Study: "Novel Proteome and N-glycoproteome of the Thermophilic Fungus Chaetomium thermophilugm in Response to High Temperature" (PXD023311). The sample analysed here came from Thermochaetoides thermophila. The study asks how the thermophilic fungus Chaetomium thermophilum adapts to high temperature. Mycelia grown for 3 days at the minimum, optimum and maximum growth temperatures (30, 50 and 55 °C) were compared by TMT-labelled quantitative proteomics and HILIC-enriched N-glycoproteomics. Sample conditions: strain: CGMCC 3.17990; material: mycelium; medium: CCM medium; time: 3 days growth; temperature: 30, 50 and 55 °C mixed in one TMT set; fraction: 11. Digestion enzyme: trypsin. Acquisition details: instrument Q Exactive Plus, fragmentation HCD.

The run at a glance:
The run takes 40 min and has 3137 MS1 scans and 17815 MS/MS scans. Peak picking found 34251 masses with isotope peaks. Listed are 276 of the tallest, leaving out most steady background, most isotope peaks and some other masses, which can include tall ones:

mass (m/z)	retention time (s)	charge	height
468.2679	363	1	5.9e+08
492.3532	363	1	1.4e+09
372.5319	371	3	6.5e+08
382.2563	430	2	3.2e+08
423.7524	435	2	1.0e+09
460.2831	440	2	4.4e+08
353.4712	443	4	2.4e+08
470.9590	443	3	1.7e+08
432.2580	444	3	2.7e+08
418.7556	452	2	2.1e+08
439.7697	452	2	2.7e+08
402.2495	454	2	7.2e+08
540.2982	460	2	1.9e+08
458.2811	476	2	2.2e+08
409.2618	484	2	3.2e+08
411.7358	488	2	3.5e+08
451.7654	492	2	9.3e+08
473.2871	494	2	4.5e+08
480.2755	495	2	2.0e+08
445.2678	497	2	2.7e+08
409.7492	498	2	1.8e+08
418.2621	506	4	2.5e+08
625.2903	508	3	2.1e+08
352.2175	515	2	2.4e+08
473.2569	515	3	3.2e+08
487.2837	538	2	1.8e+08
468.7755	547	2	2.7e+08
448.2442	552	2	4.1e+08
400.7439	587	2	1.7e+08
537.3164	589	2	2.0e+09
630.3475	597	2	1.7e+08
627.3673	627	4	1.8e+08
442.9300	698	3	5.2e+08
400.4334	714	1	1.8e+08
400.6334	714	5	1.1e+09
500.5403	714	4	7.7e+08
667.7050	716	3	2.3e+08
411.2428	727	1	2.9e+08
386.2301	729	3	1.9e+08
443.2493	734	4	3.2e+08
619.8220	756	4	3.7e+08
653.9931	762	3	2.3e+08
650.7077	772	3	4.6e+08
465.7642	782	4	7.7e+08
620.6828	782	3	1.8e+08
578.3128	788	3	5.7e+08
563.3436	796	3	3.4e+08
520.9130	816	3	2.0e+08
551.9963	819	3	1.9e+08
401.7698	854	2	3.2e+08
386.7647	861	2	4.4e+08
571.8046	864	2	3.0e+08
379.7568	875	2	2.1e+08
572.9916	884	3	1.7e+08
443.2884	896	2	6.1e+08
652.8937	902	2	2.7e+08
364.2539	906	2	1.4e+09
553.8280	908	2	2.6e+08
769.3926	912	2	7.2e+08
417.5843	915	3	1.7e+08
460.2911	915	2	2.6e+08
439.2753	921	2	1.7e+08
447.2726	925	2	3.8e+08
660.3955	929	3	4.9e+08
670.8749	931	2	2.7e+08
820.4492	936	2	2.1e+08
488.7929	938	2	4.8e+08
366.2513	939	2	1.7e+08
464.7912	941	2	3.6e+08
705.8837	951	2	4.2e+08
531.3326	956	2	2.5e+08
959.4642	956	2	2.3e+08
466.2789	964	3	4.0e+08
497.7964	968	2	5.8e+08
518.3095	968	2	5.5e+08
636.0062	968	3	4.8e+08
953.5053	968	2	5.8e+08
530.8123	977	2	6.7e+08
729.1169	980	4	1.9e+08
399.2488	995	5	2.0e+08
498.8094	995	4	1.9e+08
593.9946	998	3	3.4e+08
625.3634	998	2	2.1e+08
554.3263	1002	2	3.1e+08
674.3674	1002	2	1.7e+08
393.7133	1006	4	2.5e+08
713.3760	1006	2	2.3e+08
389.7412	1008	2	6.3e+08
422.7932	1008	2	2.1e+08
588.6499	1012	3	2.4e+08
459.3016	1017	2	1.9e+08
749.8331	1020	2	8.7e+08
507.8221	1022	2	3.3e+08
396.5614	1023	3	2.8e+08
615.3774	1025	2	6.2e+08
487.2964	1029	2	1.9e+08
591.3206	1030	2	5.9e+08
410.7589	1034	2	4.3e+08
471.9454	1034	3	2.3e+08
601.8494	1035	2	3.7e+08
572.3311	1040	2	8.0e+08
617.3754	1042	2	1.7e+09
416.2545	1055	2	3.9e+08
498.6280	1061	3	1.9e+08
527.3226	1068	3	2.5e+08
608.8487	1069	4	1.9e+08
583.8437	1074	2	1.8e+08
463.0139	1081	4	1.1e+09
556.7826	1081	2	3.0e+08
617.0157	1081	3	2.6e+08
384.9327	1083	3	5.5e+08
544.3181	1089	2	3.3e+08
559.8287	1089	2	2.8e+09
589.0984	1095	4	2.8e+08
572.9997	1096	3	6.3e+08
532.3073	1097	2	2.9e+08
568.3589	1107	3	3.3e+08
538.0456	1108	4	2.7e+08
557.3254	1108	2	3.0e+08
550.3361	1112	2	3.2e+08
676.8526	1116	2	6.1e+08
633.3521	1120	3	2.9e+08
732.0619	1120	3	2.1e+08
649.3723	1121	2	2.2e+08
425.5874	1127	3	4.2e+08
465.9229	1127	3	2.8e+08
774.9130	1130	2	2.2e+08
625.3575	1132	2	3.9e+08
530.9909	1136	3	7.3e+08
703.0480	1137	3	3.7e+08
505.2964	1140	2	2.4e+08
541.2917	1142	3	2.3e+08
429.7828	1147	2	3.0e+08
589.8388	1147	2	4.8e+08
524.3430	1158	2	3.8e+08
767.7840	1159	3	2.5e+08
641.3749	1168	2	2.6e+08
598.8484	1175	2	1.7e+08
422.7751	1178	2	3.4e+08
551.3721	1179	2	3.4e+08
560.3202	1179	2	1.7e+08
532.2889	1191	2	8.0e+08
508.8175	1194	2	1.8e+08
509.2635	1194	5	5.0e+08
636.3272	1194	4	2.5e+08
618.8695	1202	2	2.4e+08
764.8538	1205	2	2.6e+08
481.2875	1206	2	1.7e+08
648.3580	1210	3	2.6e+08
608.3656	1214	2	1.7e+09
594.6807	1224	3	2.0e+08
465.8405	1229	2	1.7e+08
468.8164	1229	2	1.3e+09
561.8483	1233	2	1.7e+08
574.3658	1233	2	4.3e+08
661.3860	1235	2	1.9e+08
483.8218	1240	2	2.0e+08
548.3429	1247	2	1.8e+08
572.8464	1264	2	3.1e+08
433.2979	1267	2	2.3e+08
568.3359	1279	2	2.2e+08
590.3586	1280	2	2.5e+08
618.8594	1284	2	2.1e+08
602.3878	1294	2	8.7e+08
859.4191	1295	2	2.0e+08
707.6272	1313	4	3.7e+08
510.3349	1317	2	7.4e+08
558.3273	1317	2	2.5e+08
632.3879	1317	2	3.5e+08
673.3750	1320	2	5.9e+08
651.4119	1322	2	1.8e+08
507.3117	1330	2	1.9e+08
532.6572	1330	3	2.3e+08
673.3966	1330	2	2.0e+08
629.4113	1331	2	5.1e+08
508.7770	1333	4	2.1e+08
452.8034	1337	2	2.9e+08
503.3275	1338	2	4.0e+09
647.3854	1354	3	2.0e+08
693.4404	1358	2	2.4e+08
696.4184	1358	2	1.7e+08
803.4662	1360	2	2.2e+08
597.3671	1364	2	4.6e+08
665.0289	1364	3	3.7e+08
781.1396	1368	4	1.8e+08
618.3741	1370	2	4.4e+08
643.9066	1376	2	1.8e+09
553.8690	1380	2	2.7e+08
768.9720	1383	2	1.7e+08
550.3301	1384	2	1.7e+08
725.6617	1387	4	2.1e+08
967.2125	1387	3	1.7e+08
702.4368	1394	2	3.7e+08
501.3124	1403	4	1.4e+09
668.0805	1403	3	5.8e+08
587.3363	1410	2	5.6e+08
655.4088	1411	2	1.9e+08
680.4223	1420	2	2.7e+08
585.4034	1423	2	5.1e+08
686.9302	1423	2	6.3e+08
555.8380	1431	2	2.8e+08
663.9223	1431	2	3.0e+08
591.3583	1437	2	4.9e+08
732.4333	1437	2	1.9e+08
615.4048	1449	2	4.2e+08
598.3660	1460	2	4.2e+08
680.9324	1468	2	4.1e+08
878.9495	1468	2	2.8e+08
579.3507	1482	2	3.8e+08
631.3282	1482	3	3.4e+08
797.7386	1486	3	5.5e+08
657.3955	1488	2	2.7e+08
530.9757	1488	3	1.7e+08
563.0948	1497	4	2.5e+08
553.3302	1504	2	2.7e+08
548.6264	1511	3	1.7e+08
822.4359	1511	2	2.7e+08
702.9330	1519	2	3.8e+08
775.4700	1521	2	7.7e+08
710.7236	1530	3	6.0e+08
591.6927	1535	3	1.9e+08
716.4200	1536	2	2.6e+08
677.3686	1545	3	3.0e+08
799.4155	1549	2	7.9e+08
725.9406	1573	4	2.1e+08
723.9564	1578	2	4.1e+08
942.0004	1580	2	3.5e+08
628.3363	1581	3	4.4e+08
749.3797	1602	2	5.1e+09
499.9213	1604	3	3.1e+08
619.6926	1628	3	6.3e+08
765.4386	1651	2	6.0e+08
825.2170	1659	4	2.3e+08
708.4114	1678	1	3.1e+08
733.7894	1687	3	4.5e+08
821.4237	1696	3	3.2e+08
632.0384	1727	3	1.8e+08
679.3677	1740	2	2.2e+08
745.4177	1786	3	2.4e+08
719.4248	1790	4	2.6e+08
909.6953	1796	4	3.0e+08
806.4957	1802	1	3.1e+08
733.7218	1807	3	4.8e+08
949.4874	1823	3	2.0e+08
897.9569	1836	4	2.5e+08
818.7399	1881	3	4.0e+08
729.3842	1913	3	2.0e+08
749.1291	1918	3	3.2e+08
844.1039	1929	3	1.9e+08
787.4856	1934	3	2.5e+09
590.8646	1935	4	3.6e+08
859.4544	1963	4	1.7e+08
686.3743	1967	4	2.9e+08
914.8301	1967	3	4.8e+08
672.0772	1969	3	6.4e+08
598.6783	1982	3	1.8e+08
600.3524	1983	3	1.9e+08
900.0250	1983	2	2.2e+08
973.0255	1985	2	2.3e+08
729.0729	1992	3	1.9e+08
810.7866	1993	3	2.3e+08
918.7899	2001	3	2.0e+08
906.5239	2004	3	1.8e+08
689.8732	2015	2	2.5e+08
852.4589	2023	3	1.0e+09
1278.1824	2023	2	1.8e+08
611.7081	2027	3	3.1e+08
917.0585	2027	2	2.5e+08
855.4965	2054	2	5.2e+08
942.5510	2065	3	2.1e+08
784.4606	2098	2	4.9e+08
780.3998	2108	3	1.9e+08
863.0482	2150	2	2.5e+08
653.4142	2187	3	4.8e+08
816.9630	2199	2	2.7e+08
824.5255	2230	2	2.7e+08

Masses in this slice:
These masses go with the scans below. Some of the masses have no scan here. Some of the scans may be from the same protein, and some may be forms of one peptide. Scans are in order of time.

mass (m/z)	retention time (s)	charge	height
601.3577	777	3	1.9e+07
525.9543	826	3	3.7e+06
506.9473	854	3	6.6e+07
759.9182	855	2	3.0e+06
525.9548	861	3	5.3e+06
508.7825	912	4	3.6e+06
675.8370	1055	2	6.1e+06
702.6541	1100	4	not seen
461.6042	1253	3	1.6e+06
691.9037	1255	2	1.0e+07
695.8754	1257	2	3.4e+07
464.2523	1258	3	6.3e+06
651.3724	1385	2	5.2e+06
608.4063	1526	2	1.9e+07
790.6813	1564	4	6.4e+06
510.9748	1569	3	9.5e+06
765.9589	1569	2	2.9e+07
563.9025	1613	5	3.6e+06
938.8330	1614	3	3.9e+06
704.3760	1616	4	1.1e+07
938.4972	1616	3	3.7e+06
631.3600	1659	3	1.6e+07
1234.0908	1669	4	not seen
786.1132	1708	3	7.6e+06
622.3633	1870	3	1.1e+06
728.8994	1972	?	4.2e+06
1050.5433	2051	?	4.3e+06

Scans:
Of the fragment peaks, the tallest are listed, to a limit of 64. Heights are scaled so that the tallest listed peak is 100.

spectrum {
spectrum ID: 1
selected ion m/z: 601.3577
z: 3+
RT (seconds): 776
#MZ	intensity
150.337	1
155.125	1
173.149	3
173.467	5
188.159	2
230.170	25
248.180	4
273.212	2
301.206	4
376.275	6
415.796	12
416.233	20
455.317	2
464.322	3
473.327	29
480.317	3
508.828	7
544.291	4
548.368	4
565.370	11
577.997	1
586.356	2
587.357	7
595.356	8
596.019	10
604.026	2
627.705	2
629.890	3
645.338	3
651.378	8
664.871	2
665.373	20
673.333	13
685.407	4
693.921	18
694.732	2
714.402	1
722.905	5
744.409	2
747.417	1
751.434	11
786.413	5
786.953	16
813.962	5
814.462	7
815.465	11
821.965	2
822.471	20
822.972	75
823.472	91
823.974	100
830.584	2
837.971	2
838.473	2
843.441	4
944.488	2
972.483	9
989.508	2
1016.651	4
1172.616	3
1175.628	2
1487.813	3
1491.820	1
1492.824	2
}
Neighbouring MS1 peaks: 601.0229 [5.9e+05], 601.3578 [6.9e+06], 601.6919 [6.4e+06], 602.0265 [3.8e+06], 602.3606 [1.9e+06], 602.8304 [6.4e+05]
Peak annotations:
376.28 y1 +K(tmt)
473.33 y2 +P
830.58 y3 +K(tmt)
415.80 y3²⁺
480.32 y4²⁺ +E
1016.65 y5 +G
508.83 y5²⁺
565.37 y6²⁺ +L
629.89 y7²⁺ +E
693.92 y8²⁺ +Q
751.43 y9²⁺ +D
301.21 b1 +(tmt)-A
416.23 b2 +D
544.29 b3 +Q
673.33 b4 +E
786.41 b5 +L
843.44 b6 +G
972.48 b7 +E
665.37 b8²⁺ +K(tmt)
455.32 y2-H2O
685.41 y8-NH3²⁺
273.21 a1
645.34 a4
944.49 a7
595.36 precursor-H2O³⁺
230.17 cleaved tag
Best candidate: (tmt)-ADQELGEK(tmt)PK(tmt)
P(correct): 0.99
Protein: Mitochondrial protein (CTHT_0016250, G0S276, Chaetomium thermophilum)

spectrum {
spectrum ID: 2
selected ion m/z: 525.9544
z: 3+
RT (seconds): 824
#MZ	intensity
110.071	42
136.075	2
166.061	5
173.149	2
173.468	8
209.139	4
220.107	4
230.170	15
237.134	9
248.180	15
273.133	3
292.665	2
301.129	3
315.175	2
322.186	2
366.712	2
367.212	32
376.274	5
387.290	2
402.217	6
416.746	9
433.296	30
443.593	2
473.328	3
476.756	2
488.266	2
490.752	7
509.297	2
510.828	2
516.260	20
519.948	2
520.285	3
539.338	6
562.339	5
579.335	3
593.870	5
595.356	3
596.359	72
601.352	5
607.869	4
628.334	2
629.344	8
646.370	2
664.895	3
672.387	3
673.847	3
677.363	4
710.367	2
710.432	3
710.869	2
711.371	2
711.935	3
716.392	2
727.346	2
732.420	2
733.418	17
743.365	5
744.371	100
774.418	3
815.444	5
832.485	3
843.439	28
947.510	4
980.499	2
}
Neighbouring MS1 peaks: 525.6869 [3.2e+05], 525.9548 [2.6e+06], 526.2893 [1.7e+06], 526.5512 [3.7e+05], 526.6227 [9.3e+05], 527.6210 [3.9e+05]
Peak annotations: nothing assigned
Best candidate: unassigned

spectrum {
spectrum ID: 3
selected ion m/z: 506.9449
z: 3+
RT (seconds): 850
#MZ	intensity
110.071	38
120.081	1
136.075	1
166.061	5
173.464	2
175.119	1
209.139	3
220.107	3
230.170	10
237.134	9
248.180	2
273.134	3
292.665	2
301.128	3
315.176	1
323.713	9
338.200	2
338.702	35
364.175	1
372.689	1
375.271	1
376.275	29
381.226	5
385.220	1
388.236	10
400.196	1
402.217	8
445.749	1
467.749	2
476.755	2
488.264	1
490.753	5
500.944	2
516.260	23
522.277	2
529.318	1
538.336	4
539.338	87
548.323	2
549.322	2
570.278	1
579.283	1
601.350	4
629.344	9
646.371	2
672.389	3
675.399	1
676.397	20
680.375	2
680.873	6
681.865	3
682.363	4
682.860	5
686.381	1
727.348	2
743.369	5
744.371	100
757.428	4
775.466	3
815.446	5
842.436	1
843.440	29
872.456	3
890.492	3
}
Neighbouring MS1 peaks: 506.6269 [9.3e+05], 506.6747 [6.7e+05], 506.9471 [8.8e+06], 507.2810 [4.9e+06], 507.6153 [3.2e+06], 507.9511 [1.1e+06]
Peak annotations:
376.28 y1 +K(tmt)
539.34 y2 +Y
676.40 y3 +H
338.70 y3²⁺
775.47 y4 +V
388.24 y4²⁺
890.49 y5 +D
445.75 y5²⁺
402.22 b2 +(tmt)-GD
516.26 b3 +N
629.34 b4 +I
744.37 b5 +D
843.44 b6 +V
490.75 b7²⁺ +H
727.35 b5-NH3
488.26 a3
601.35 a4
815.45 a6
500.94 precursor-H2O³⁺
209.14 internal-VH-CO
237.13 internal-VH
273.13 internal-HY-CO
301.13 internal-HY
400.20 internal-VHY
110.07 imm. H
136.08 imm. Y
230.17 cleaved tag
Best candidate: (tmt)-GDNIDVHYK(tmt)
P(correct): 0.90
Protein: peptidylprolyl isomerase (CTHT_0068320, G0SH14, Chaetomium thermophilum)

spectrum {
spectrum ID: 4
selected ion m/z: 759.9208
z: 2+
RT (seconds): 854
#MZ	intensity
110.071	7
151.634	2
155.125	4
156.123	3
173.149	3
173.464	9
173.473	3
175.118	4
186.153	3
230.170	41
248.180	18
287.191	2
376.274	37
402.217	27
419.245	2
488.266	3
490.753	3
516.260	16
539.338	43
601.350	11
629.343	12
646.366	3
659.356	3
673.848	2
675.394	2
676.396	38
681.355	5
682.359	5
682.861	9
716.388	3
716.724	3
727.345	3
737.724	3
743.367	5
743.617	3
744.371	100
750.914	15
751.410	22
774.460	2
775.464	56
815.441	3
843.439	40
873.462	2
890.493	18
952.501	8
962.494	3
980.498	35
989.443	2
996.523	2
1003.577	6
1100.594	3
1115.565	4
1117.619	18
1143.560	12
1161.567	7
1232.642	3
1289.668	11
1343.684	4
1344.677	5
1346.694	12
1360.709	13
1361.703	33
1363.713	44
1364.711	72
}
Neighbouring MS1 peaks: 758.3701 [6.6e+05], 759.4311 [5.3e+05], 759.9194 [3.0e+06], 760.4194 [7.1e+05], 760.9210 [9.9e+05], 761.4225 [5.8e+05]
The same neutral mass as scan 3, in a different charge state and at about the same time. Recurring here: scan 3's b5, b6, b7²⁺, y1, y2, y3, y4 and y5.
Peak annotations:
376.27 y1 +K(tmt)
539.34 y2 +Y
676.40 y3 +H
775.46 y4 +V
890.49 y5 +D
1003.58 y6 +I
1117.62 y7 +N
1232.64 y8 +D
287.19 b1 +(tmt)-G
402.22 b2 +D
516.26 b3 +N
629.34 b4 +I
744.37 b5 +D
843.44 b6 +V
980.50 b7 +H
490.75 b7²⁺
1143.56 b8 +Y
873.46 y5-NH3
1100.59 y7-NH3
727.35 b5-NH3
962.49 b7-H2O
488.27 a3
601.35 a4
815.44 a6
952.50 a7
1115.57 a8
750.91 precursor-H2O²⁺
751.41 precursor-NH3²⁺
110.07 imm. H
230.17 cleaved tag
Best candidate: (tmt)-GDNIDVHYK(tmt)
P(correct): 0.99
Protein: peptidylprolyl isomerase (CTHT_0068320, G0SH14, Chaetomium thermophilum)

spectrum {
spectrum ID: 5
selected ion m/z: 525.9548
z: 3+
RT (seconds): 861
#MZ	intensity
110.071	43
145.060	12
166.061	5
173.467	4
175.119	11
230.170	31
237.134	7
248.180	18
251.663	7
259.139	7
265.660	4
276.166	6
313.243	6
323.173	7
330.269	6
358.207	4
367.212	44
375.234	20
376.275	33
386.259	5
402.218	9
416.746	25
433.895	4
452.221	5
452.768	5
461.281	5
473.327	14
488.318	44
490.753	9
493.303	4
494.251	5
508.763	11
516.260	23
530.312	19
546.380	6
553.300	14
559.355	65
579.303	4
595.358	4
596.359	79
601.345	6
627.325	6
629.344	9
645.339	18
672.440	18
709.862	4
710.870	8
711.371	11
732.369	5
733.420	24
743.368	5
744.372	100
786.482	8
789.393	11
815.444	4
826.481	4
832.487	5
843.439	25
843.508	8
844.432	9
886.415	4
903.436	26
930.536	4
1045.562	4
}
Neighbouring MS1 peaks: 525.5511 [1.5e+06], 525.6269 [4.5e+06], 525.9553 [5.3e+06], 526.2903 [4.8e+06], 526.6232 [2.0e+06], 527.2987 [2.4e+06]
Peak annotations: nothing assigned
Best candidate: no peptide assigned

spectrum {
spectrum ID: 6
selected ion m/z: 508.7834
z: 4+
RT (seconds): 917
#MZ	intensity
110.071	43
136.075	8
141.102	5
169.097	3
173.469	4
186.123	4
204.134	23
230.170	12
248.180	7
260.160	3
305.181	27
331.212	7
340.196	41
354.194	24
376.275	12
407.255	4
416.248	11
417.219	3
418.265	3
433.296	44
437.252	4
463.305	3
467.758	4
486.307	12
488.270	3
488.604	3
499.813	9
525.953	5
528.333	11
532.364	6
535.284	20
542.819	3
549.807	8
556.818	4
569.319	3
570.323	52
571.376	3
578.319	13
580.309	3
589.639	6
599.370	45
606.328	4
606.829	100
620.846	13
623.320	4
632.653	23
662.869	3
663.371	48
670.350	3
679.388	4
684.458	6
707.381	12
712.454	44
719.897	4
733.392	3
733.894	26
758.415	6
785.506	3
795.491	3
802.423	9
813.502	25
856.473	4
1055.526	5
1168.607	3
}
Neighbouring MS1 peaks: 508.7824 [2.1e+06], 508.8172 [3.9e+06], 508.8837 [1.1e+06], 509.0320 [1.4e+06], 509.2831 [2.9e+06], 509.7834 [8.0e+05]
Peak annotations:
376.28 y1 +K(tmt)
331.21 y3²⁺ +RE
437.25 y5²⁺ +PD
549.81 y7²⁺ +PQ
578.32 y8²⁺ +G
606.83 y9²⁺ +G
663.37 y10²⁺ +L
488.27 y11³⁺ +H
416.25 b1 +(tmt)-W
570.32 b3 +PG
707.38 b4 +H
354.19 b4²⁺
467.76 b7²⁺ +LGG
580.31 b9²⁺ +PQ
856.47 y5-NH3
679.39 a4
110.07 imm. H
230.17 cleaved tag
488.60 y11³⁺ isotope
Best candidate: (tmt)-WPGHLGGPQPDREK(tmt)
P(correct): 0.99
Protein: D-isomer specific 2-hydroxyacid dehydrogenase NAD-binding domain-containing protein (CTHT_0064520, G0SEP8, Chaetomium thermophilum)

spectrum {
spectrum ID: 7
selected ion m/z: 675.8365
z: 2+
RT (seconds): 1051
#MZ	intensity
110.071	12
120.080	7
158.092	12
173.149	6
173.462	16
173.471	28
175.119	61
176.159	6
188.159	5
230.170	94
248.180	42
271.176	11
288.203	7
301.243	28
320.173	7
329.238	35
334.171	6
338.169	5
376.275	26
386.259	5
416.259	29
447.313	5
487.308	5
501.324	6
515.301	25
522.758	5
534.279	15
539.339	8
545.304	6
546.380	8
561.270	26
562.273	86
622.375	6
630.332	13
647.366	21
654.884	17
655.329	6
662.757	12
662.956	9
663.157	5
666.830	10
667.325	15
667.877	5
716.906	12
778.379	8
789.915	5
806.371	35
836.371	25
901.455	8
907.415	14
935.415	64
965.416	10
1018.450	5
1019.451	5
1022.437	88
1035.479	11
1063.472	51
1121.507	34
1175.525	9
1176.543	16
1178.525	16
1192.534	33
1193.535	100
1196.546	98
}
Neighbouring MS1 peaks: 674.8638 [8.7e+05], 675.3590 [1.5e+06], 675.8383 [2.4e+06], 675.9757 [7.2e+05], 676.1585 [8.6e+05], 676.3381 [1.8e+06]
Peak annotations:
175.12 y1 +R
288.20 y2 +L
416.26 y3 +Q
545.30 y4 +E
836.37 y6 +C(cam)M
965.42 y7 +E
1022.44 y8 +G
329.24 b1 +(tmt)-V
386.26 b2 +G
515.30 b3 +E
806.37 b5 +C(cam)M
935.42 b6 +E
1063.47 b7 +Q
158.09 y1-NH3
271.18 y2-NH3
301.24 a1
487.31 a3
778.38 a5
907.42 a6
1035.48 a7
666.83 precursor-H2O²⁺
667.33 precursor-NH3²⁺
230.17 cleaved tag
Best candidate: (tmt)-VGEC(cam)MEQLR
P(correct): 0.99
Protein: Uncharacterized protein (CTHT_0051490, G0SDE4, Chaetomium thermophilum)

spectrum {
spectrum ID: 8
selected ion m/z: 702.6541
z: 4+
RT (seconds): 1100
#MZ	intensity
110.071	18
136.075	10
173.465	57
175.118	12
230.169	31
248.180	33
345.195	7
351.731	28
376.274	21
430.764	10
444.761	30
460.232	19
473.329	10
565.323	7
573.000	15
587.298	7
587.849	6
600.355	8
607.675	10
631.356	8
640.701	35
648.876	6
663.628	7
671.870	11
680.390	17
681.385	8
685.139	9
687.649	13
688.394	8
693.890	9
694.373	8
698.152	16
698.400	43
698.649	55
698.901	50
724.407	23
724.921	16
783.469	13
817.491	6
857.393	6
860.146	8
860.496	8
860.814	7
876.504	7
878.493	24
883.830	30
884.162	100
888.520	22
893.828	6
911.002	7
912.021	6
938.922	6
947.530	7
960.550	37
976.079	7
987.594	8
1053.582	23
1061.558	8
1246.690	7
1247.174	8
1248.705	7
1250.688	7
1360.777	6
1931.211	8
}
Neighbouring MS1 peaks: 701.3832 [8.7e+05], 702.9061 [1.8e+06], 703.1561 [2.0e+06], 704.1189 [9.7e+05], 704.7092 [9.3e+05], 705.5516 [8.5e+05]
Peak annotations: nothing assigned
Best candidate: unassigned

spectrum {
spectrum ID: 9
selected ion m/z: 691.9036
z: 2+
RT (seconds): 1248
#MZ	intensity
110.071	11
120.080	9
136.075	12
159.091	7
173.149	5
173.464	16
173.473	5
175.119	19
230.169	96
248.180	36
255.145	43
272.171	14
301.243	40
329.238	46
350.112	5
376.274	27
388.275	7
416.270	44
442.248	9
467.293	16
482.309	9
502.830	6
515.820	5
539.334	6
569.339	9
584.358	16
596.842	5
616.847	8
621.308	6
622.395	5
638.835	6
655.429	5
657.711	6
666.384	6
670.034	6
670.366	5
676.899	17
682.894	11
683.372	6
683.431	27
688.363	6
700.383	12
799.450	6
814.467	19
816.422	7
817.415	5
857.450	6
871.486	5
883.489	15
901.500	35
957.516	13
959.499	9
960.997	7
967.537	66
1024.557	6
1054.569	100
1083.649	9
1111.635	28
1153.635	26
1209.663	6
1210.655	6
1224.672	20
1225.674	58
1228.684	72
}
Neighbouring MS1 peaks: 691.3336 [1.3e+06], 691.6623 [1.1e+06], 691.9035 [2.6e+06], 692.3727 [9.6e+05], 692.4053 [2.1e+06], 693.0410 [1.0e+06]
Peak annotations:
175.12 y1 +R
272.17 y2 +P
482.31 y4 +PI
569.34 y5 +S
700.38 y6 +M
799.45 y7 +V
967.54 y9 +PA
1054.57 y10 +S
329.24 b1 +(tmt)-V
416.27 b2 +S
584.36 b4 +PA
683.43 b5 +V
814.47 b6 +M
901.50 b7 +S
1111.64 b9 +PI
255.15 y2-NH3
883.49 b7-H2O
301.24 a1
388.28 a2
655.43 a5
682.89 precursor-H2O²⁺
230.17 cleaved tag
Best candidate: (tmt)-VSPAVMSPIPR
P(correct): 0.99
Protein: Uncharacterized protein (CTHT_0054380, G0SBQ2, Chaetomium thermophilum)

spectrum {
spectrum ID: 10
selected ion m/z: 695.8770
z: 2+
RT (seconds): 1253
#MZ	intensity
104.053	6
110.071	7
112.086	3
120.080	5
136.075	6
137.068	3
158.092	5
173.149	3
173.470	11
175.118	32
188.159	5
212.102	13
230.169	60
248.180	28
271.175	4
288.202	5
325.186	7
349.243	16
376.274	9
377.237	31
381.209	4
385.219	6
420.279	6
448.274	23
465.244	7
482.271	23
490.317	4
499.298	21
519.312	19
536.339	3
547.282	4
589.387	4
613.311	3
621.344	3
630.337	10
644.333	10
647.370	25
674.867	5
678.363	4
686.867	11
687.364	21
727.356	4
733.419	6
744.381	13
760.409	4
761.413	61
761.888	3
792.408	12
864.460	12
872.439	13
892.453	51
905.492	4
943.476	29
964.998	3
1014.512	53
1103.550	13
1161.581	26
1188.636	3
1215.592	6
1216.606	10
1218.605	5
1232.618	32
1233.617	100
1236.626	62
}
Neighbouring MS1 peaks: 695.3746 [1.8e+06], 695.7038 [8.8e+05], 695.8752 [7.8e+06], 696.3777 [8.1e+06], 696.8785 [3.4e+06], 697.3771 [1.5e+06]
Peak annotations:
175.12 y1 +R
288.20 y2 +L
499.30 y4 +PN
630.34 y5 +M
744.38 y6 +N
872.44 y7 +Q
943.48 y8 +A
1014.51 y9 +A
377.24 b1 +(tmt)-F
448.27 b2 +A
519.31 b3 +A
647.37 b4 +Q
761.41 b5 +N
892.45 b6 +M
1103.55 b8 +PN
158.09 y1-NH3
271.18 y2-NH3
385.22 y3-NH3
482.27 y4-NH3
613.31 y5-NH3
727.36 y6-NH3
349.24 a1
420.28 a2
733.42 a5
864.46 a6
686.87 precursor-H2O²⁺
687.36 precursor-NH3²⁺
212.10 internal-PN
325.19 internal-PNL
104.05 imm. M
112.09 imm. R-NH3
120.08 imm. F
230.17 cleaved tag
Best candidate: (tmt)-FAAQNMPNLR
P(correct): 0.99
Protein: D-isomer specific 2-hydroxyacid dehydrogenase NAD-binding domain-containing protein (CTHT_0064520, G0SEP8, Chaetomium thermophilum)

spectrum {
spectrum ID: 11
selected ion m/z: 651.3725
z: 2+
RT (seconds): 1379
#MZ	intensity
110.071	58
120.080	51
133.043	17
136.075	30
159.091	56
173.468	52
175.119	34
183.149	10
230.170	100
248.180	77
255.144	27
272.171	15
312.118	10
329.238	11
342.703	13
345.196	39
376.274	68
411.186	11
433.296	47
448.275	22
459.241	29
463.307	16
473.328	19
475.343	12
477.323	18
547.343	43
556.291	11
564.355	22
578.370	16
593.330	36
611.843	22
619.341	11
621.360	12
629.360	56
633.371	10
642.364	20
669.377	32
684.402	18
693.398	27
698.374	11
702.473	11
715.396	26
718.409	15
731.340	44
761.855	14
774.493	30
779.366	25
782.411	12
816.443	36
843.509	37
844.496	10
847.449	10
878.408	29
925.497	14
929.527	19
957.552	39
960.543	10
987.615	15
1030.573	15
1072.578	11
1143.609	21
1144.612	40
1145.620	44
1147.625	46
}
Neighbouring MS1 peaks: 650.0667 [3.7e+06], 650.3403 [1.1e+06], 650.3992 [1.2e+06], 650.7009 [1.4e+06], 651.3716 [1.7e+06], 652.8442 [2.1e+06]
Peak annotations:
175.12 y1 +R
272.17 y2 +P
633.37 y5 +FLT
843.51 y7 +PI
957.55 y8 +N
345.20 b1 +(tmt)-D
459.24 b2 +N
556.29 b3 +P
669.38 b4 +I
816.44 b5 +F
929.53 b6 +L
1030.57 b7 +T
255.14 y2-NH3
642.36 precursor-H2O²⁺
120.08 imm. F
230.17 cleaved tag
Best candidate: (tmt)-DNPIFLTPR
P(correct): 0.99
Protein: Uncharacterized protein (CTHT_0054380, G0SBQ2, Chaetomium thermophilum)

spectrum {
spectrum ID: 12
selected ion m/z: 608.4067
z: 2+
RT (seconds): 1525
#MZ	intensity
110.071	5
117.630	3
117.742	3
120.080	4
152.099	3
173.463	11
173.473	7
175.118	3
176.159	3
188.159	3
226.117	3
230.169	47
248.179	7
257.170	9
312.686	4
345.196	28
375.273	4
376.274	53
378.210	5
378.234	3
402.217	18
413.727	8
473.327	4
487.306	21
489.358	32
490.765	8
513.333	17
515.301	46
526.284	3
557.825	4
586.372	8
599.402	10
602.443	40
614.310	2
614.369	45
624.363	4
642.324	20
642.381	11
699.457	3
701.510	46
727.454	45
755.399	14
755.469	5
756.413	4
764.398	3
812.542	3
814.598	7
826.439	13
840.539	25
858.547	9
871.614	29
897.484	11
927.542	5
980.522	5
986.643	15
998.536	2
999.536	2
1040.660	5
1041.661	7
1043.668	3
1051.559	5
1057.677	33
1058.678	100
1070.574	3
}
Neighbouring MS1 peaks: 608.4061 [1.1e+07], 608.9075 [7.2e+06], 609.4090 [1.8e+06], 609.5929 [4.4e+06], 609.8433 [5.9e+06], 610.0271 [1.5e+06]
Peak annotations:
376.27 y1 +K(tmt)
489.36 y2 +L
602.44 y3 +L
701.51 y4 +V
814.60 y5 +I
871.61 y6 +G
345.20 b1 +(tmt)-D
402.22 b2 +G
515.30 b3 +I
614.37 b4 +V
727.45 b5 +L
840.54 b6 +L
487.31 a3
586.37 a4
699.46 a5
812.54 a6
599.40 precursor-H2O²⁺
230.17 cleaved tag
Best candidate: (tmt)-DGIVLLK(tmt)
P(correct): 0.99
Protein: Beta-glucosidase cel3A (CTHT_0064940, G0SG40, Chaetomium thermophilum)

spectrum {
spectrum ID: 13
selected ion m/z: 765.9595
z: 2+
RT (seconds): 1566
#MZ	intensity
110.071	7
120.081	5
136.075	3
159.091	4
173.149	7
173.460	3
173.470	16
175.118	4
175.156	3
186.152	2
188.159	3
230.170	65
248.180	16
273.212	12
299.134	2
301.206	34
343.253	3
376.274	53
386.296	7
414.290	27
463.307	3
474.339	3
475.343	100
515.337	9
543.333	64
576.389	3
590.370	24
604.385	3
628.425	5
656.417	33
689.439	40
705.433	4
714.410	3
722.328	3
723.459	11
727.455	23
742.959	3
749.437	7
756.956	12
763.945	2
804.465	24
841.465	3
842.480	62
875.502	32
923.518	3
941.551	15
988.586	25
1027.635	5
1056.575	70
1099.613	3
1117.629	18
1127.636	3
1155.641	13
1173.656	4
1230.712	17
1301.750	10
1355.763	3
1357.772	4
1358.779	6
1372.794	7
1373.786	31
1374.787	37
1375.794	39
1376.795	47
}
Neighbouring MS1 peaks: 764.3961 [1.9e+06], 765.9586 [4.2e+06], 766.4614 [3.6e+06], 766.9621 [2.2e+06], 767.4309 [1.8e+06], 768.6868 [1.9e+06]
Peak annotations:
376.27 y1 +K(tmt)
475.34 y2 +V
590.37 y3 +D
689.44 y4 +V
804.47 y5 +D
875.50 y6 +A
988.59 y7 +L
1117.63 y8 +E
1230.71 y9 +L
301.21 b1 +(tmt)-A
414.29 b2 +L
543.33 b3 +E
656.42 b4 +L
727.46 b5 +A
842.48 b6 +D
941.55 b7 +V
1056.58 b8 +D
1155.64 b9 +V
1099.61 y8-H2O
273.21 a1
386.30 a2
515.34 a3
628.43 a4
756.96 precursor-H2O²⁺
230.17 cleaved tag
Best candidate: (tmt)-ALELADVDVK(tmt)
P(correct): 0.99
Protein: Large ribosomal subunit protein uL4m (CTHT_0028910, G0S7V1, Chaetomium thermophilum)

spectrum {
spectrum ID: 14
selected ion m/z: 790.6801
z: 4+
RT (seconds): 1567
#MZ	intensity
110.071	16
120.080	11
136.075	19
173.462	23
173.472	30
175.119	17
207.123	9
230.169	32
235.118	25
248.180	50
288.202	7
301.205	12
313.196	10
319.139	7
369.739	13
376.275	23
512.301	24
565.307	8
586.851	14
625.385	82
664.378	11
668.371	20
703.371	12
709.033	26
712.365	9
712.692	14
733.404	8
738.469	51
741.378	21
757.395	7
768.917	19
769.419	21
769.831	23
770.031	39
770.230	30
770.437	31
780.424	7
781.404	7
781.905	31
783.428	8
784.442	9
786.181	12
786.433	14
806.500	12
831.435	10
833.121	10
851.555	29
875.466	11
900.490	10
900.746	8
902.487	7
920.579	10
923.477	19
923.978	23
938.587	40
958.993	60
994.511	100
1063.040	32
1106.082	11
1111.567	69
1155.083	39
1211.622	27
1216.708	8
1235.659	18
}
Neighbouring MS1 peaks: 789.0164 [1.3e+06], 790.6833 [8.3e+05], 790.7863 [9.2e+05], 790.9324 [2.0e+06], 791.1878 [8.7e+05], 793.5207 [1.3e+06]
Peak annotations:
175.12 y1 +R
288.20 y2 +L
565.31 y4 +YN
664.38 y5 +V
1235.66 y10
923.48 y16²⁺
958.99 y17²⁺ +A
994.51 y18²⁺ +A
1063.04 y19²⁺ +H
709.03 y19³⁺
1111.57 y20²⁺ +P
741.38 y20³⁺
1155.08 y21²⁺ +S
1211.62 y22²⁺ +L
301.21 b1 +(tmt)-A
512.30 b3 +PN
625.39 b4 +L
738.47 b5 +I
851.56 b6 +L
938.59 b7 +S
586.85 b9²⁺ +PH
757.40 b20³⁺
920.58 b7-H2O
784.44 b14-NH3²⁺
786.18 precursor-H2O⁴⁺
207.12 internal-PH-CO
235.12 internal-PH
110.07 imm. H
136.08 imm. Y
230.17 cleaved tag
786.43 precursor-H2O⁴⁺ isotope
923.98 y16²⁺ isotope
Best candidate: (tmt)-APNLILSPHAAGGRPQDSEELIVYNLR
P(correct): 0.99
Protein: D-isomer specific 2-hydroxyacid dehydrogenase NAD-binding domain-containing protein (CTHT_0064520, G0SEP8, Chaetomium thermophilum)

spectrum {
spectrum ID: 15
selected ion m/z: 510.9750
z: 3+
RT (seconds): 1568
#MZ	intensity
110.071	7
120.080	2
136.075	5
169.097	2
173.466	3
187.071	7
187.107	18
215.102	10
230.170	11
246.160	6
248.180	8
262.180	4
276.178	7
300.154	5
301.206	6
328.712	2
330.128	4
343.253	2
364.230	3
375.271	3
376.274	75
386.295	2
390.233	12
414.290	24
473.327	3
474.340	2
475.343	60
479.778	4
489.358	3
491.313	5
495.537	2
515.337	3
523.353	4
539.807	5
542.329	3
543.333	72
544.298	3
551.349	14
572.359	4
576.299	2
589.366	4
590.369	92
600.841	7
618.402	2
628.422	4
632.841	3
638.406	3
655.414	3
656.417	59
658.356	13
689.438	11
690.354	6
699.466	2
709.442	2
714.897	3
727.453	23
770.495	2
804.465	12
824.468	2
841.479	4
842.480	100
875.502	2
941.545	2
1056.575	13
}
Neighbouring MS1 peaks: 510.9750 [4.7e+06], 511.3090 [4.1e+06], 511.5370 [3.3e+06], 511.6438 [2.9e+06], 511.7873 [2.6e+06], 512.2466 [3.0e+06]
Same neutral mass as scan 13, at another charge and at about the same time. Shared peaks include that scan's b7, b8, y1, y2, y3, y4, y5 and y6.
Peak annotations:
376.27 y1 +K(tmt)
475.34 y2 +V
590.37 y3 +D
689.44 y4 +V
804.47 y5 +D
875.50 y6 +A
301.21 b1 +(tmt)-A
414.29 b2 +L
543.33 b3 +E
656.42 b4 +L
727.45 b5 +A
842.48 b6 +D
941.55 b7 +V
1056.58 b8 +D
572.36 y3-H2O
638.41 b4-H2O
709.44 b5-H2O
824.47 b6-H2O
386.30 a2
515.34 a3
628.42 a4
187.07 internal-AD
187.11 internal-DV-CO
215.10 internal-DV
300.15 internal-LAD
330.13 internal-DVD
230.17 cleaved tag
Best candidate: (tmt)-ALELADVDVK(tmt)
P(correct): 0.99
Protein: Large ribosomal subunit protein uL4m (CTHT_0028910, G0S7V1, Chaetomium thermophilum)

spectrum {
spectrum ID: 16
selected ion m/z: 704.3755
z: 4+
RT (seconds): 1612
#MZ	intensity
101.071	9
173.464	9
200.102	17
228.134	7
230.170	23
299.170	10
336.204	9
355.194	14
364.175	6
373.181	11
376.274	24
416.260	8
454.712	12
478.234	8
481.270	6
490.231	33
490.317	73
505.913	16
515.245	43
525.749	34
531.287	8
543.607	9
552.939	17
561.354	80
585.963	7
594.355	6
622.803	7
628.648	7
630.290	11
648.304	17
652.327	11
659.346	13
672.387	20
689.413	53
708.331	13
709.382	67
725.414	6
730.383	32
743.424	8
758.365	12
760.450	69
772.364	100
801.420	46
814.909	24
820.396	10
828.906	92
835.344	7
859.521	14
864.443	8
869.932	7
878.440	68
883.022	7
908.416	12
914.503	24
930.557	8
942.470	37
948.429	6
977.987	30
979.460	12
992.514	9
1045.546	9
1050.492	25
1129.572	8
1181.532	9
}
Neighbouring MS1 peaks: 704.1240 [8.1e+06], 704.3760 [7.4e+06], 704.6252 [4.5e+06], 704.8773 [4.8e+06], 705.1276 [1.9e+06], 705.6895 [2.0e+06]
Peak annotations:
376.27 y1 +K(tmt)
490.32 y2 +N
561.35 y3 +A
689.41 y4 +Q
760.45 y5 +A
859.52 y6 +V
930.56 y7 +A
481.27 b2 +(tmt)-NH
594.36 b3 +L
709.38 b4 +D
355.19 b4²⁺
992.51 b6 +PW
1129.57 b7 +H
622.80 b8²⁺ +N(deam)
708.33 b10²⁺ +GN
772.36 b11²⁺ +Q
515.25 b11³⁺
828.91 b12²⁺ +L
552.94 b12³⁺
878.44 b13²⁺ +V
585.96 b13³⁺
942.47 b14²⁺ +Q
628.65 b14³⁺
977.99 b15²⁺ +A
652.33 b15³⁺
672.39 y4-NH3
743.42 y5-NH3
820.40 b12-NH3²⁺
869.93 b13-NH3²⁺
200.10 internal-QA
228.13 internal-VQ
299.17 internal-VQA
101.07 imm. Q
230.17 cleaved tag
Best candidate: (tmt)-NHLDPWHN(deam)GNQLVQAVAQANK(tmt) isolated at M+1
P(correct): 0.85
Protein: Beta-glucosidase cel3A (CTHT_0064940, G0SG40, Chaetomium thermophilum)

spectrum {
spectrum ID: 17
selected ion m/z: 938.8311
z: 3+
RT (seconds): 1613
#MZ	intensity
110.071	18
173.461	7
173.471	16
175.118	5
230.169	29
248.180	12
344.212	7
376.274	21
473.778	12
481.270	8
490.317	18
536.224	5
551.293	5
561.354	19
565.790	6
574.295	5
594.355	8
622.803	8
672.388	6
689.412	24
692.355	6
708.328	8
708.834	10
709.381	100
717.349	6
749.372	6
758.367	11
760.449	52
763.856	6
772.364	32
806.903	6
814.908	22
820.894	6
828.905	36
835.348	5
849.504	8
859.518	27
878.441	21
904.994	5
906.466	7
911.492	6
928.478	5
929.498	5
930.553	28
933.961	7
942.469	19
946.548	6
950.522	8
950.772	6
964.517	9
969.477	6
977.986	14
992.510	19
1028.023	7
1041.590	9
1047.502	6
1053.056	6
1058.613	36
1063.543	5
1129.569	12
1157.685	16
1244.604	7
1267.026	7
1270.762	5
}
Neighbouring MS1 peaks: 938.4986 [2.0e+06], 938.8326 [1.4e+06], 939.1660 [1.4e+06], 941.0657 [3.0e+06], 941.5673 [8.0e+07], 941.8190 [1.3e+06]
Peak annotations:
376.27 y1 +K(tmt)
490.32 y2 +N
561.35 y3 +A
689.41 y4 +Q
760.45 y5 +A
859.52 y6 +V
930.55 y7 +A
1058.61 y8 +Q
1157.69 y9 +V
1270.76 y10 +L
911.49 y15²⁺
1053.06 y17²⁺ +PW
344.21 b1 +(tmt)-N
481.27 b2 +H
594.36 b3 +L
709.38 b4 +D
992.51 b6 +PW
1129.57 b7 +H
1244.60 b8 +N(deam)
622.80 b8²⁺
708.33 b10²⁺ +GN
772.36 b11²⁺ +Q
828.91 b12²⁺ +L
878.44 b13²⁺ +V
942.47 b14²⁺ +Q
977.99 b15²⁺ +A
672.39 y4-NH3
1041.59 y8-NH3
692.36 b4-NH3
763.86 b11-NH3²⁺
933.96 b14-NH3²⁺
969.48 b15-NH3²⁺
964.52 a6
536.22 internal-DPWH
110.07 imm. H
230.17 cleaved tag
708.83 b10²⁺ isotope
Best candidate: (tmt)-NHLDPWHN(deam)GNQLVQAVAQANK(tmt) isolated at M+1
P(correct): 0.90
Protein: Beta-glucosidase cel3A (CTHT_0064940, G0SG40, Chaetomium thermophilum)

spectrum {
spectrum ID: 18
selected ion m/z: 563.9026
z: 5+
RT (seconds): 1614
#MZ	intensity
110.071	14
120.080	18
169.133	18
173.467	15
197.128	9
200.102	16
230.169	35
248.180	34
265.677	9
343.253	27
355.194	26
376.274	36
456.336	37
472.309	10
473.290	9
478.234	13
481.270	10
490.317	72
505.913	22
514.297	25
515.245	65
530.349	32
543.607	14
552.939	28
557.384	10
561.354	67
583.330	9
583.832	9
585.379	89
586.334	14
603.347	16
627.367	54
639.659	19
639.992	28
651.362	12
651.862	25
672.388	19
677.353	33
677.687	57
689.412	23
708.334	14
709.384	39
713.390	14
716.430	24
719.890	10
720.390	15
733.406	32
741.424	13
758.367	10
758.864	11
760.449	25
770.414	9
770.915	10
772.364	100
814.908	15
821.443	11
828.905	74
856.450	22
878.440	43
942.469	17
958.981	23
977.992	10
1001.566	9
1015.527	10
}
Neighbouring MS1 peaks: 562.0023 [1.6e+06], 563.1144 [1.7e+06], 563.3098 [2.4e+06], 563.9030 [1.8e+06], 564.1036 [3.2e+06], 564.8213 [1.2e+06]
Peak annotations:
376.27 y1 +K(tmt)
490.32 y2 +N
561.35 y3 +A
689.41 y4 +Q
760.45 y5 +A
481.27 b2 +(tmt)-NH
709.38 b4 +LD
355.19 b4²⁺
708.33 b10²⁺
772.36 b11²⁺ +Q
515.25 b11³⁺
828.91 b12²⁺ +L
552.94 b12³⁺
878.44 b13²⁺ +V
942.47 b14²⁺ +Q
977.99 b15²⁺ +A
472.31 y2-H2O
473.29 y2-NH3
672.39 y4-NH3
627.37 y10-NH3²⁺
200.10 internal-QA
110.07 imm. H
230.17 cleaved tag
Best candidate: (tmt)-NHLDPWHN(deam)GNQLVQAVAQANK(tmt) isolated at M+2
P(correct): 0.75
Other possibilities: (tmt)-NHLDPWHNGN(deam)QLVQAVAQANK(tmt) isolated at M+2 (0.10)
Protein: Beta-glucosidase cel3A (CTHT_0064940, G0SG40, Chaetomium thermophilum)

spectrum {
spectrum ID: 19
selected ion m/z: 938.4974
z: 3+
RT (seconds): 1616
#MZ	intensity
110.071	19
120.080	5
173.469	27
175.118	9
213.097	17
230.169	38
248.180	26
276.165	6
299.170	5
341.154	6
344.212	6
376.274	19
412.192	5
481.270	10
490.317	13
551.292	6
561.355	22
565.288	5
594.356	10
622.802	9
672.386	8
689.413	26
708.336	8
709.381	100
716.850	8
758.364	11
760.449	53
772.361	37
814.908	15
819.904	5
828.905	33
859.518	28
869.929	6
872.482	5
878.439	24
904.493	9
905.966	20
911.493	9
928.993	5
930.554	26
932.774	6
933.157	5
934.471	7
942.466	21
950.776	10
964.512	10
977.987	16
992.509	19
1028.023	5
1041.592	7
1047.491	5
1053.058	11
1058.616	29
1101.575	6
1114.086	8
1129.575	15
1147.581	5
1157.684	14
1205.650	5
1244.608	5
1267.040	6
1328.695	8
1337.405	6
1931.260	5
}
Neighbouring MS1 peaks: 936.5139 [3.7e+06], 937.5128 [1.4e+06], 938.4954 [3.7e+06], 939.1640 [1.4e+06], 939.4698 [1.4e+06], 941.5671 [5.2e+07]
Peak annotations:
376.27 y1 +K(tmt)
490.32 y2 +N
561.36 y3 +A
689.41 y4 +Q
760.45 y5 +A
859.52 y6 +V
930.55 y7 +A
1058.62 y8 +Q
1157.68 y9 +V
911.49 y15²⁺
1053.06 y17²⁺ +PW
344.21 b1 +(tmt)-N
481.27 b2 +H
594.36 b3 +L
709.38 b4 +D
992.51 b6 +PW
1129.58 b7 +H
565.29 b7²⁺
1244.61 b8 +N(deam)
622.80 b8²⁺
708.34 b10²⁺ +GN
772.36 b11²⁺ +Q
828.91 b12²⁺ +L
878.44 b13²⁺ +V
942.47 b14²⁺ +Q
977.99 b15²⁺ +A
672.39 y4-NH3
1041.59 y8-NH3
819.90 b12-H2O²⁺
869.93 b13-NH3²⁺
964.51 a6
1101.58 a7
299.17 internal-VQA
110.07 imm. H
230.17 cleaved tag
Best candidate: (tmt)-NHLDPWHN(deam)GNQLVQAVAQANK(tmt)
P(correct): 0.99
Protein: Beta-glucosidase cel3A (CTHT_0064940, G0SG40, Chaetomium thermophilum)

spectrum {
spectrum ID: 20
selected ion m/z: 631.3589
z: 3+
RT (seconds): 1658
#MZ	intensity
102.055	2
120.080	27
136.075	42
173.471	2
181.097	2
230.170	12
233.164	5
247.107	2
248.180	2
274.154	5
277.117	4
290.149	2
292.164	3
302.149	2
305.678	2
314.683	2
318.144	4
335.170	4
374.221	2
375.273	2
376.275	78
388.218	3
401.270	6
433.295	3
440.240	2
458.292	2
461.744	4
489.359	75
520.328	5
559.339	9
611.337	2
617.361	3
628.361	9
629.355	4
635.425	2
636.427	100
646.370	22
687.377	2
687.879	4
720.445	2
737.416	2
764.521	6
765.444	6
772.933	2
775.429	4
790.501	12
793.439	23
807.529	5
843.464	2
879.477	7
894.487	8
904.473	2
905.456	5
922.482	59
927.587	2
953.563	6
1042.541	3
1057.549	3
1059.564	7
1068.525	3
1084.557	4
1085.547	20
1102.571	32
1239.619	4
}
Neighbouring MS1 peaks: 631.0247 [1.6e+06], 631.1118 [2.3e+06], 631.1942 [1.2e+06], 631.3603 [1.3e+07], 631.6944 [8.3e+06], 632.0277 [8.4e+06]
Peak annotations: nothing assigned
Best candidate: no confident match

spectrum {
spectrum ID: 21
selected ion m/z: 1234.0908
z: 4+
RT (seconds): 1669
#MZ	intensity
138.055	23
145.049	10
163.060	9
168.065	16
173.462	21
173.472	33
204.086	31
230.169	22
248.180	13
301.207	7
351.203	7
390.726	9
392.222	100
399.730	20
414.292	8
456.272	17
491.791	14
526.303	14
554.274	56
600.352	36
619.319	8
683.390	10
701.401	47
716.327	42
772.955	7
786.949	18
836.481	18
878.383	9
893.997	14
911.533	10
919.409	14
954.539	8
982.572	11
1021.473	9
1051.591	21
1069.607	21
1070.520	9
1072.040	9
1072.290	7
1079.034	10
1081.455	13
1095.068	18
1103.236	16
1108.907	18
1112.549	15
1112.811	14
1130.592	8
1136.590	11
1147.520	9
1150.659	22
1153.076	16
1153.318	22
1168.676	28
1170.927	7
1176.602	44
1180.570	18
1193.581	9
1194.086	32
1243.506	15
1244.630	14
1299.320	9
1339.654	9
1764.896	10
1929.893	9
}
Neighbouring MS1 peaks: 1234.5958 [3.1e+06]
Peak annotations:
1136.59 y8
1079.03 y17²⁺
301.21 b1 +(tmt)-A
414.29 b2 +I
600.35 b4 +AD
701.40 b5 +T
911.53 b7 +PL
982.57 b8 +A
1069.61 b9 +S
1168.68 b10 +V
786.95 b14²⁺
836.48 b15²⁺ +V
894.00 b16²⁺ +D
1095.07 b19²⁺ +TWD
1130.59 b20²⁺ +A
1929.89 y15-NH3
1070.52 y17-NH3²⁺
683.39 b5-H2O
1051.59 b9-H2O
1150.66 b10-H2O
138.06 ox HexNAc fragment
168.07 ox HexNAc-2H2O
204.09 ox HexNAc
1108.91 Y0³⁺
1176.60 Y1³⁺
619.32 internal-PIGHVD
230.17 cleaved tag
Best candidate: (tmt)-AIADTPLASVPIGHVDTWDAWTNSSNK(tmt) with an N-glycan of about 1607 Da, composition not settled, taking the precursor as the M+2 isotope peak
P(correct): 0.90
Protein: Uncharacterized protein (CTHT_0071830, G0SFR4, Chaetomium thermophilum)

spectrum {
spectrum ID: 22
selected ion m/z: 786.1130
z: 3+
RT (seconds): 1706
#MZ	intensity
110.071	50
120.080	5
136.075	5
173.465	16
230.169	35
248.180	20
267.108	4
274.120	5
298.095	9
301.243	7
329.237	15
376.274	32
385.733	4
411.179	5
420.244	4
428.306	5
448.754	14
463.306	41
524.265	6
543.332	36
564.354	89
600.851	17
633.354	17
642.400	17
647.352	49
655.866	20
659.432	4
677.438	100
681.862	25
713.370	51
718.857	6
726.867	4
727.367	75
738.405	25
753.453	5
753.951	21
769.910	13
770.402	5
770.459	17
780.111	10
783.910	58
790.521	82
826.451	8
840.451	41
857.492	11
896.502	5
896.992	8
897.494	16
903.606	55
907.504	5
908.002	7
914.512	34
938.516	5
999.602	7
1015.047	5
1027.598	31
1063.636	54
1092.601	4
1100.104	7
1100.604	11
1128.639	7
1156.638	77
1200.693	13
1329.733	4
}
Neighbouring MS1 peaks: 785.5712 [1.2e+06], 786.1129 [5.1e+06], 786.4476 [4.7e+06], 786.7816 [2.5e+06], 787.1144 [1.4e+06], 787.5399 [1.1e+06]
Peak annotations:
376.27 y1 +K(tmt)
463.31 y2 +S
564.35 y3 +T
677.44 y4 +L
790.52 y5 +L
903.61 y6 +L
1063.64 y7 +C(cam)
1200.69 y8 +H
600.85 y8²⁺
1329.73 y9 +E
907.50 y14²⁺
329.24 b1 +(tmt)-V
428.31 b2 +V
543.33 b3 +D
642.40 b4 +V
770.46 b5 +Q
857.49 b6 +S
914.51 b7 +G
1027.60 b8 +L
1156.64 b9 +E
647.35 b10²⁺ +H
727.37 b11²⁺ +C(cam)
783.91 b12²⁺ +L
840.45 b13²⁺ +L
896.99 b14²⁺ +L
659.43 y4-H2O
896.50 b7-H2O
897.49 b7-NH3
718.86 b11-NH3²⁺
938.52 b15-H2O²⁺
301.24 a1
999.60 a8
1128.64 a9
780.11 precursor-H2O³⁺
267.11 internal-EH
274.12 internal-C(cam)L
298.10 internal-HC(cam)
411.18 internal-HC(cam)L
524.27 internal-HC(cam)LL
110.07 imm. H
230.17 cleaved tag
908.00 y14²⁺ isotope
Best candidate: (tmt)-VVDVQSGLEHC(cam)LLLTSK(tmt)
P(correct): 0.99
Protein: Mitochondrial protein (CTHT_0016250, G0S276, Chaetomium thermophilum)

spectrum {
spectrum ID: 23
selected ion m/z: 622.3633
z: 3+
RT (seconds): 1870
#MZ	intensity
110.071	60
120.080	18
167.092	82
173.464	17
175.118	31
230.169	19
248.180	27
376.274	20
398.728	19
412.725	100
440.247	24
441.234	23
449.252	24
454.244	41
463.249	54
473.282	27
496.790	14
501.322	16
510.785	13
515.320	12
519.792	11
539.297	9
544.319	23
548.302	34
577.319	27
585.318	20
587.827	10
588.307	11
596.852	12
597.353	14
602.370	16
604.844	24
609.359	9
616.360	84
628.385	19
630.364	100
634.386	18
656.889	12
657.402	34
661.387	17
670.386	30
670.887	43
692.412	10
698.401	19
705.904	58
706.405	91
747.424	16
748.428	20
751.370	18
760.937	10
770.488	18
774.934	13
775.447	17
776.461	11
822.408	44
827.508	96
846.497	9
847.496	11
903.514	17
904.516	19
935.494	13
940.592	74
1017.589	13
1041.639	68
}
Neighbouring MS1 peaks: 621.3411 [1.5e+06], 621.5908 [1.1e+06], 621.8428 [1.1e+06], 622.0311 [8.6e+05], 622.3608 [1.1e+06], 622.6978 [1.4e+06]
Peak annotations:
175.12 y1 +R
544.32 y5
657.40 y6 +L
770.49 y7 +L
827.51 y8 +G
940.59 y9 +L
1041.64 y10 +T
501.32 b3 +(tmt)-TVA
630.36 b4 +E
412.73 b5²⁺ +H(cam)
463.25 b6²⁺ +T
519.79 b7²⁺ +L
548.30 b8²⁺ +G
604.84 b9²⁺ +L
661.39 b10²⁺ +L
609.36 y11-H2O²⁺
454.24 b6-H2O²⁺
510.79 b7-H2O²⁺
539.30 b8-H2O²⁺
602.37 a4
616.36 precursor-H2O³⁺
110.07 imm. H
230.17 cleaved tag
Best candidate: (tmt)-TVAEH(cam)TLGLLLNAAR
P(correct): 0.90
Protein: D-isomer specific 2-hydroxyacid dehydrogenase NAD-binding domain-containing protein (CTHT_0064520, G0SEP8, Chaetomium thermophilum)

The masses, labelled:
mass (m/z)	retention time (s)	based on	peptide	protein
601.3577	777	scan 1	(tmt)-ADQELGEK(tmt)PK(tmt)	Mitochondrial protein (G0S276)
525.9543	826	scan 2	unknown	-
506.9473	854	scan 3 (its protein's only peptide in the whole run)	(tmt)-GDNIDVHYK(tmt)	peptidylprolyl isomerase (G0SH14) (rests on one peptide)
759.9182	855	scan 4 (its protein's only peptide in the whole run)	(tmt)-GDNIDVHYK(tmt)	peptidylprolyl isomerase (G0SH14) (rests on one peptide)
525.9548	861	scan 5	unknown	-
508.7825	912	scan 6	(tmt)-WPGHLGGPQPDREK(tmt)	D-isomer specific 2-hydroxyacid dehydrogenase NAD-binding domain-containing protein (G0SEP8)
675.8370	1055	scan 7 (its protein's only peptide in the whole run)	(tmt)-VGEC(cam)MEQLR	Uncharacterized protein (G0SDE4) (rests on one peptide)
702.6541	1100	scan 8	unknown	-
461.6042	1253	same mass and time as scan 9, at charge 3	(tmt)-VSPAVMSPIPR	Uncharacterized protein (G0SBQ2)
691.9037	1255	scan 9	(tmt)-VSPAVMSPIPR	Uncharacterized protein (G0SBQ2)
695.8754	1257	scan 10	(tmt)-FAAQNMPNLR	D-isomer specific 2-hydroxyacid dehydrogenase NAD-binding domain-containing protein (G0SEP8)
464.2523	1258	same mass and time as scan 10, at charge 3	(tmt)-FAAQNMPNLR	D-isomer specific 2-hydroxyacid dehydrogenase NAD-binding domain-containing protein (G0SEP8)
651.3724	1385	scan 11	(tmt)-DNPIFLTPR	Uncharacterized protein (G0SBQ2)
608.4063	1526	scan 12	(tmt)-DGIVLLK(tmt)	Beta-glucosidase cel3A (G0SG40)
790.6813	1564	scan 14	(tmt)-APNLILSPHAAGGRPQDSEELIVYNLR	D-isomer specific 2-hydroxyacid dehydrogenase NAD-binding domain-containing protein (G0SEP8)
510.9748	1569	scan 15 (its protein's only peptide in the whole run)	(tmt)-ALELADVDVK(tmt)	Large ribosomal subunit protein uL4m (G0S7V1) (rests on one peptide)
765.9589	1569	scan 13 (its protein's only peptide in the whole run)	(tmt)-ALELADVDVK(tmt)	Large ribosomal subunit protein uL4m (G0S7V1) (rests on one peptide)
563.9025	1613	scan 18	(tmt)-NHLDPWHN(deam)GNQLVQAVAQANK(tmt) isolated at M+2 (uncertain)	Beta-glucosidase cel3A (G0SG40)
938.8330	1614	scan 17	(tmt)-NHLDPWHN(deam)GNQLVQAVAQANK(tmt) isolated at M+1	Beta-glucosidase cel3A (G0SG40)
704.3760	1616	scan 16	(tmt)-NHLDPWHN(deam)GNQLVQAVAQANK(tmt) isolated at M+1	Beta-glucosidase cel3A (G0SG40)
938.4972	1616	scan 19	(tmt)-NHLDPWHN(deam)GNQLVQAVAQANK(tmt)	Beta-glucosidase cel3A (G0SG40)
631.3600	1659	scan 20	unknown	-
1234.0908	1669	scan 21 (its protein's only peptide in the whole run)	(tmt)-AIADTPLASVPIGHVDTWDAWTNSSNK(tmt) with an N-glycan of about 1607 Da, composition not settled, taking the precursor as the M+2 isotope peak	Uncharacterized protein (G0SFR4) (rests on one peptide)
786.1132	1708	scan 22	(tmt)-VVDVQSGLEHC(cam)LLLTSK(tmt)	Mitochondrial protein (G0S276)
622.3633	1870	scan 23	(tmt)-TVAEH(cam)TLGLLLNAAR	D-isomer specific 2-hydroxyacid dehydrogenase NAD-binding domain-containing protein (G0SEP8)
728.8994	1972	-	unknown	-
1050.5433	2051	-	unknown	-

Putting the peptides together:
- Scans 1 and 22: 2 peptides of Mitochondrial protein (CTHT_0016250, G0S276, Chaetomium thermophilum). These scans cover residues 219-228 and 263-279 of its 598 residues.
- Scans 6, 10, 14 and 23: 4 peptides of D-isomer specific 2-hydroxyacid dehydrogenase NAD-binding domain-containing protein (CTHT_0064520, G0SEP8, Chaetomium thermophilum). These scans cover residues 56-65, 99-113, 127-140 and 278-304 of its 316 residues.
- Scans 9 and 11: 2 peptides of Uncharacterized protein (CTHT_0054380, G0SBQ2, Chaetomium thermophilum). These scans cover residues 61-71 and 329-337 of its 549 residues.
- Scans 12, 16, 17, 18 and 19: 2 peptides of Beta-glucosidase cel3A (CTHT_0064940, G0SG40, Chaetomium thermophilum). These scans cover residues 355-361 and 477-497 of its 734 residues.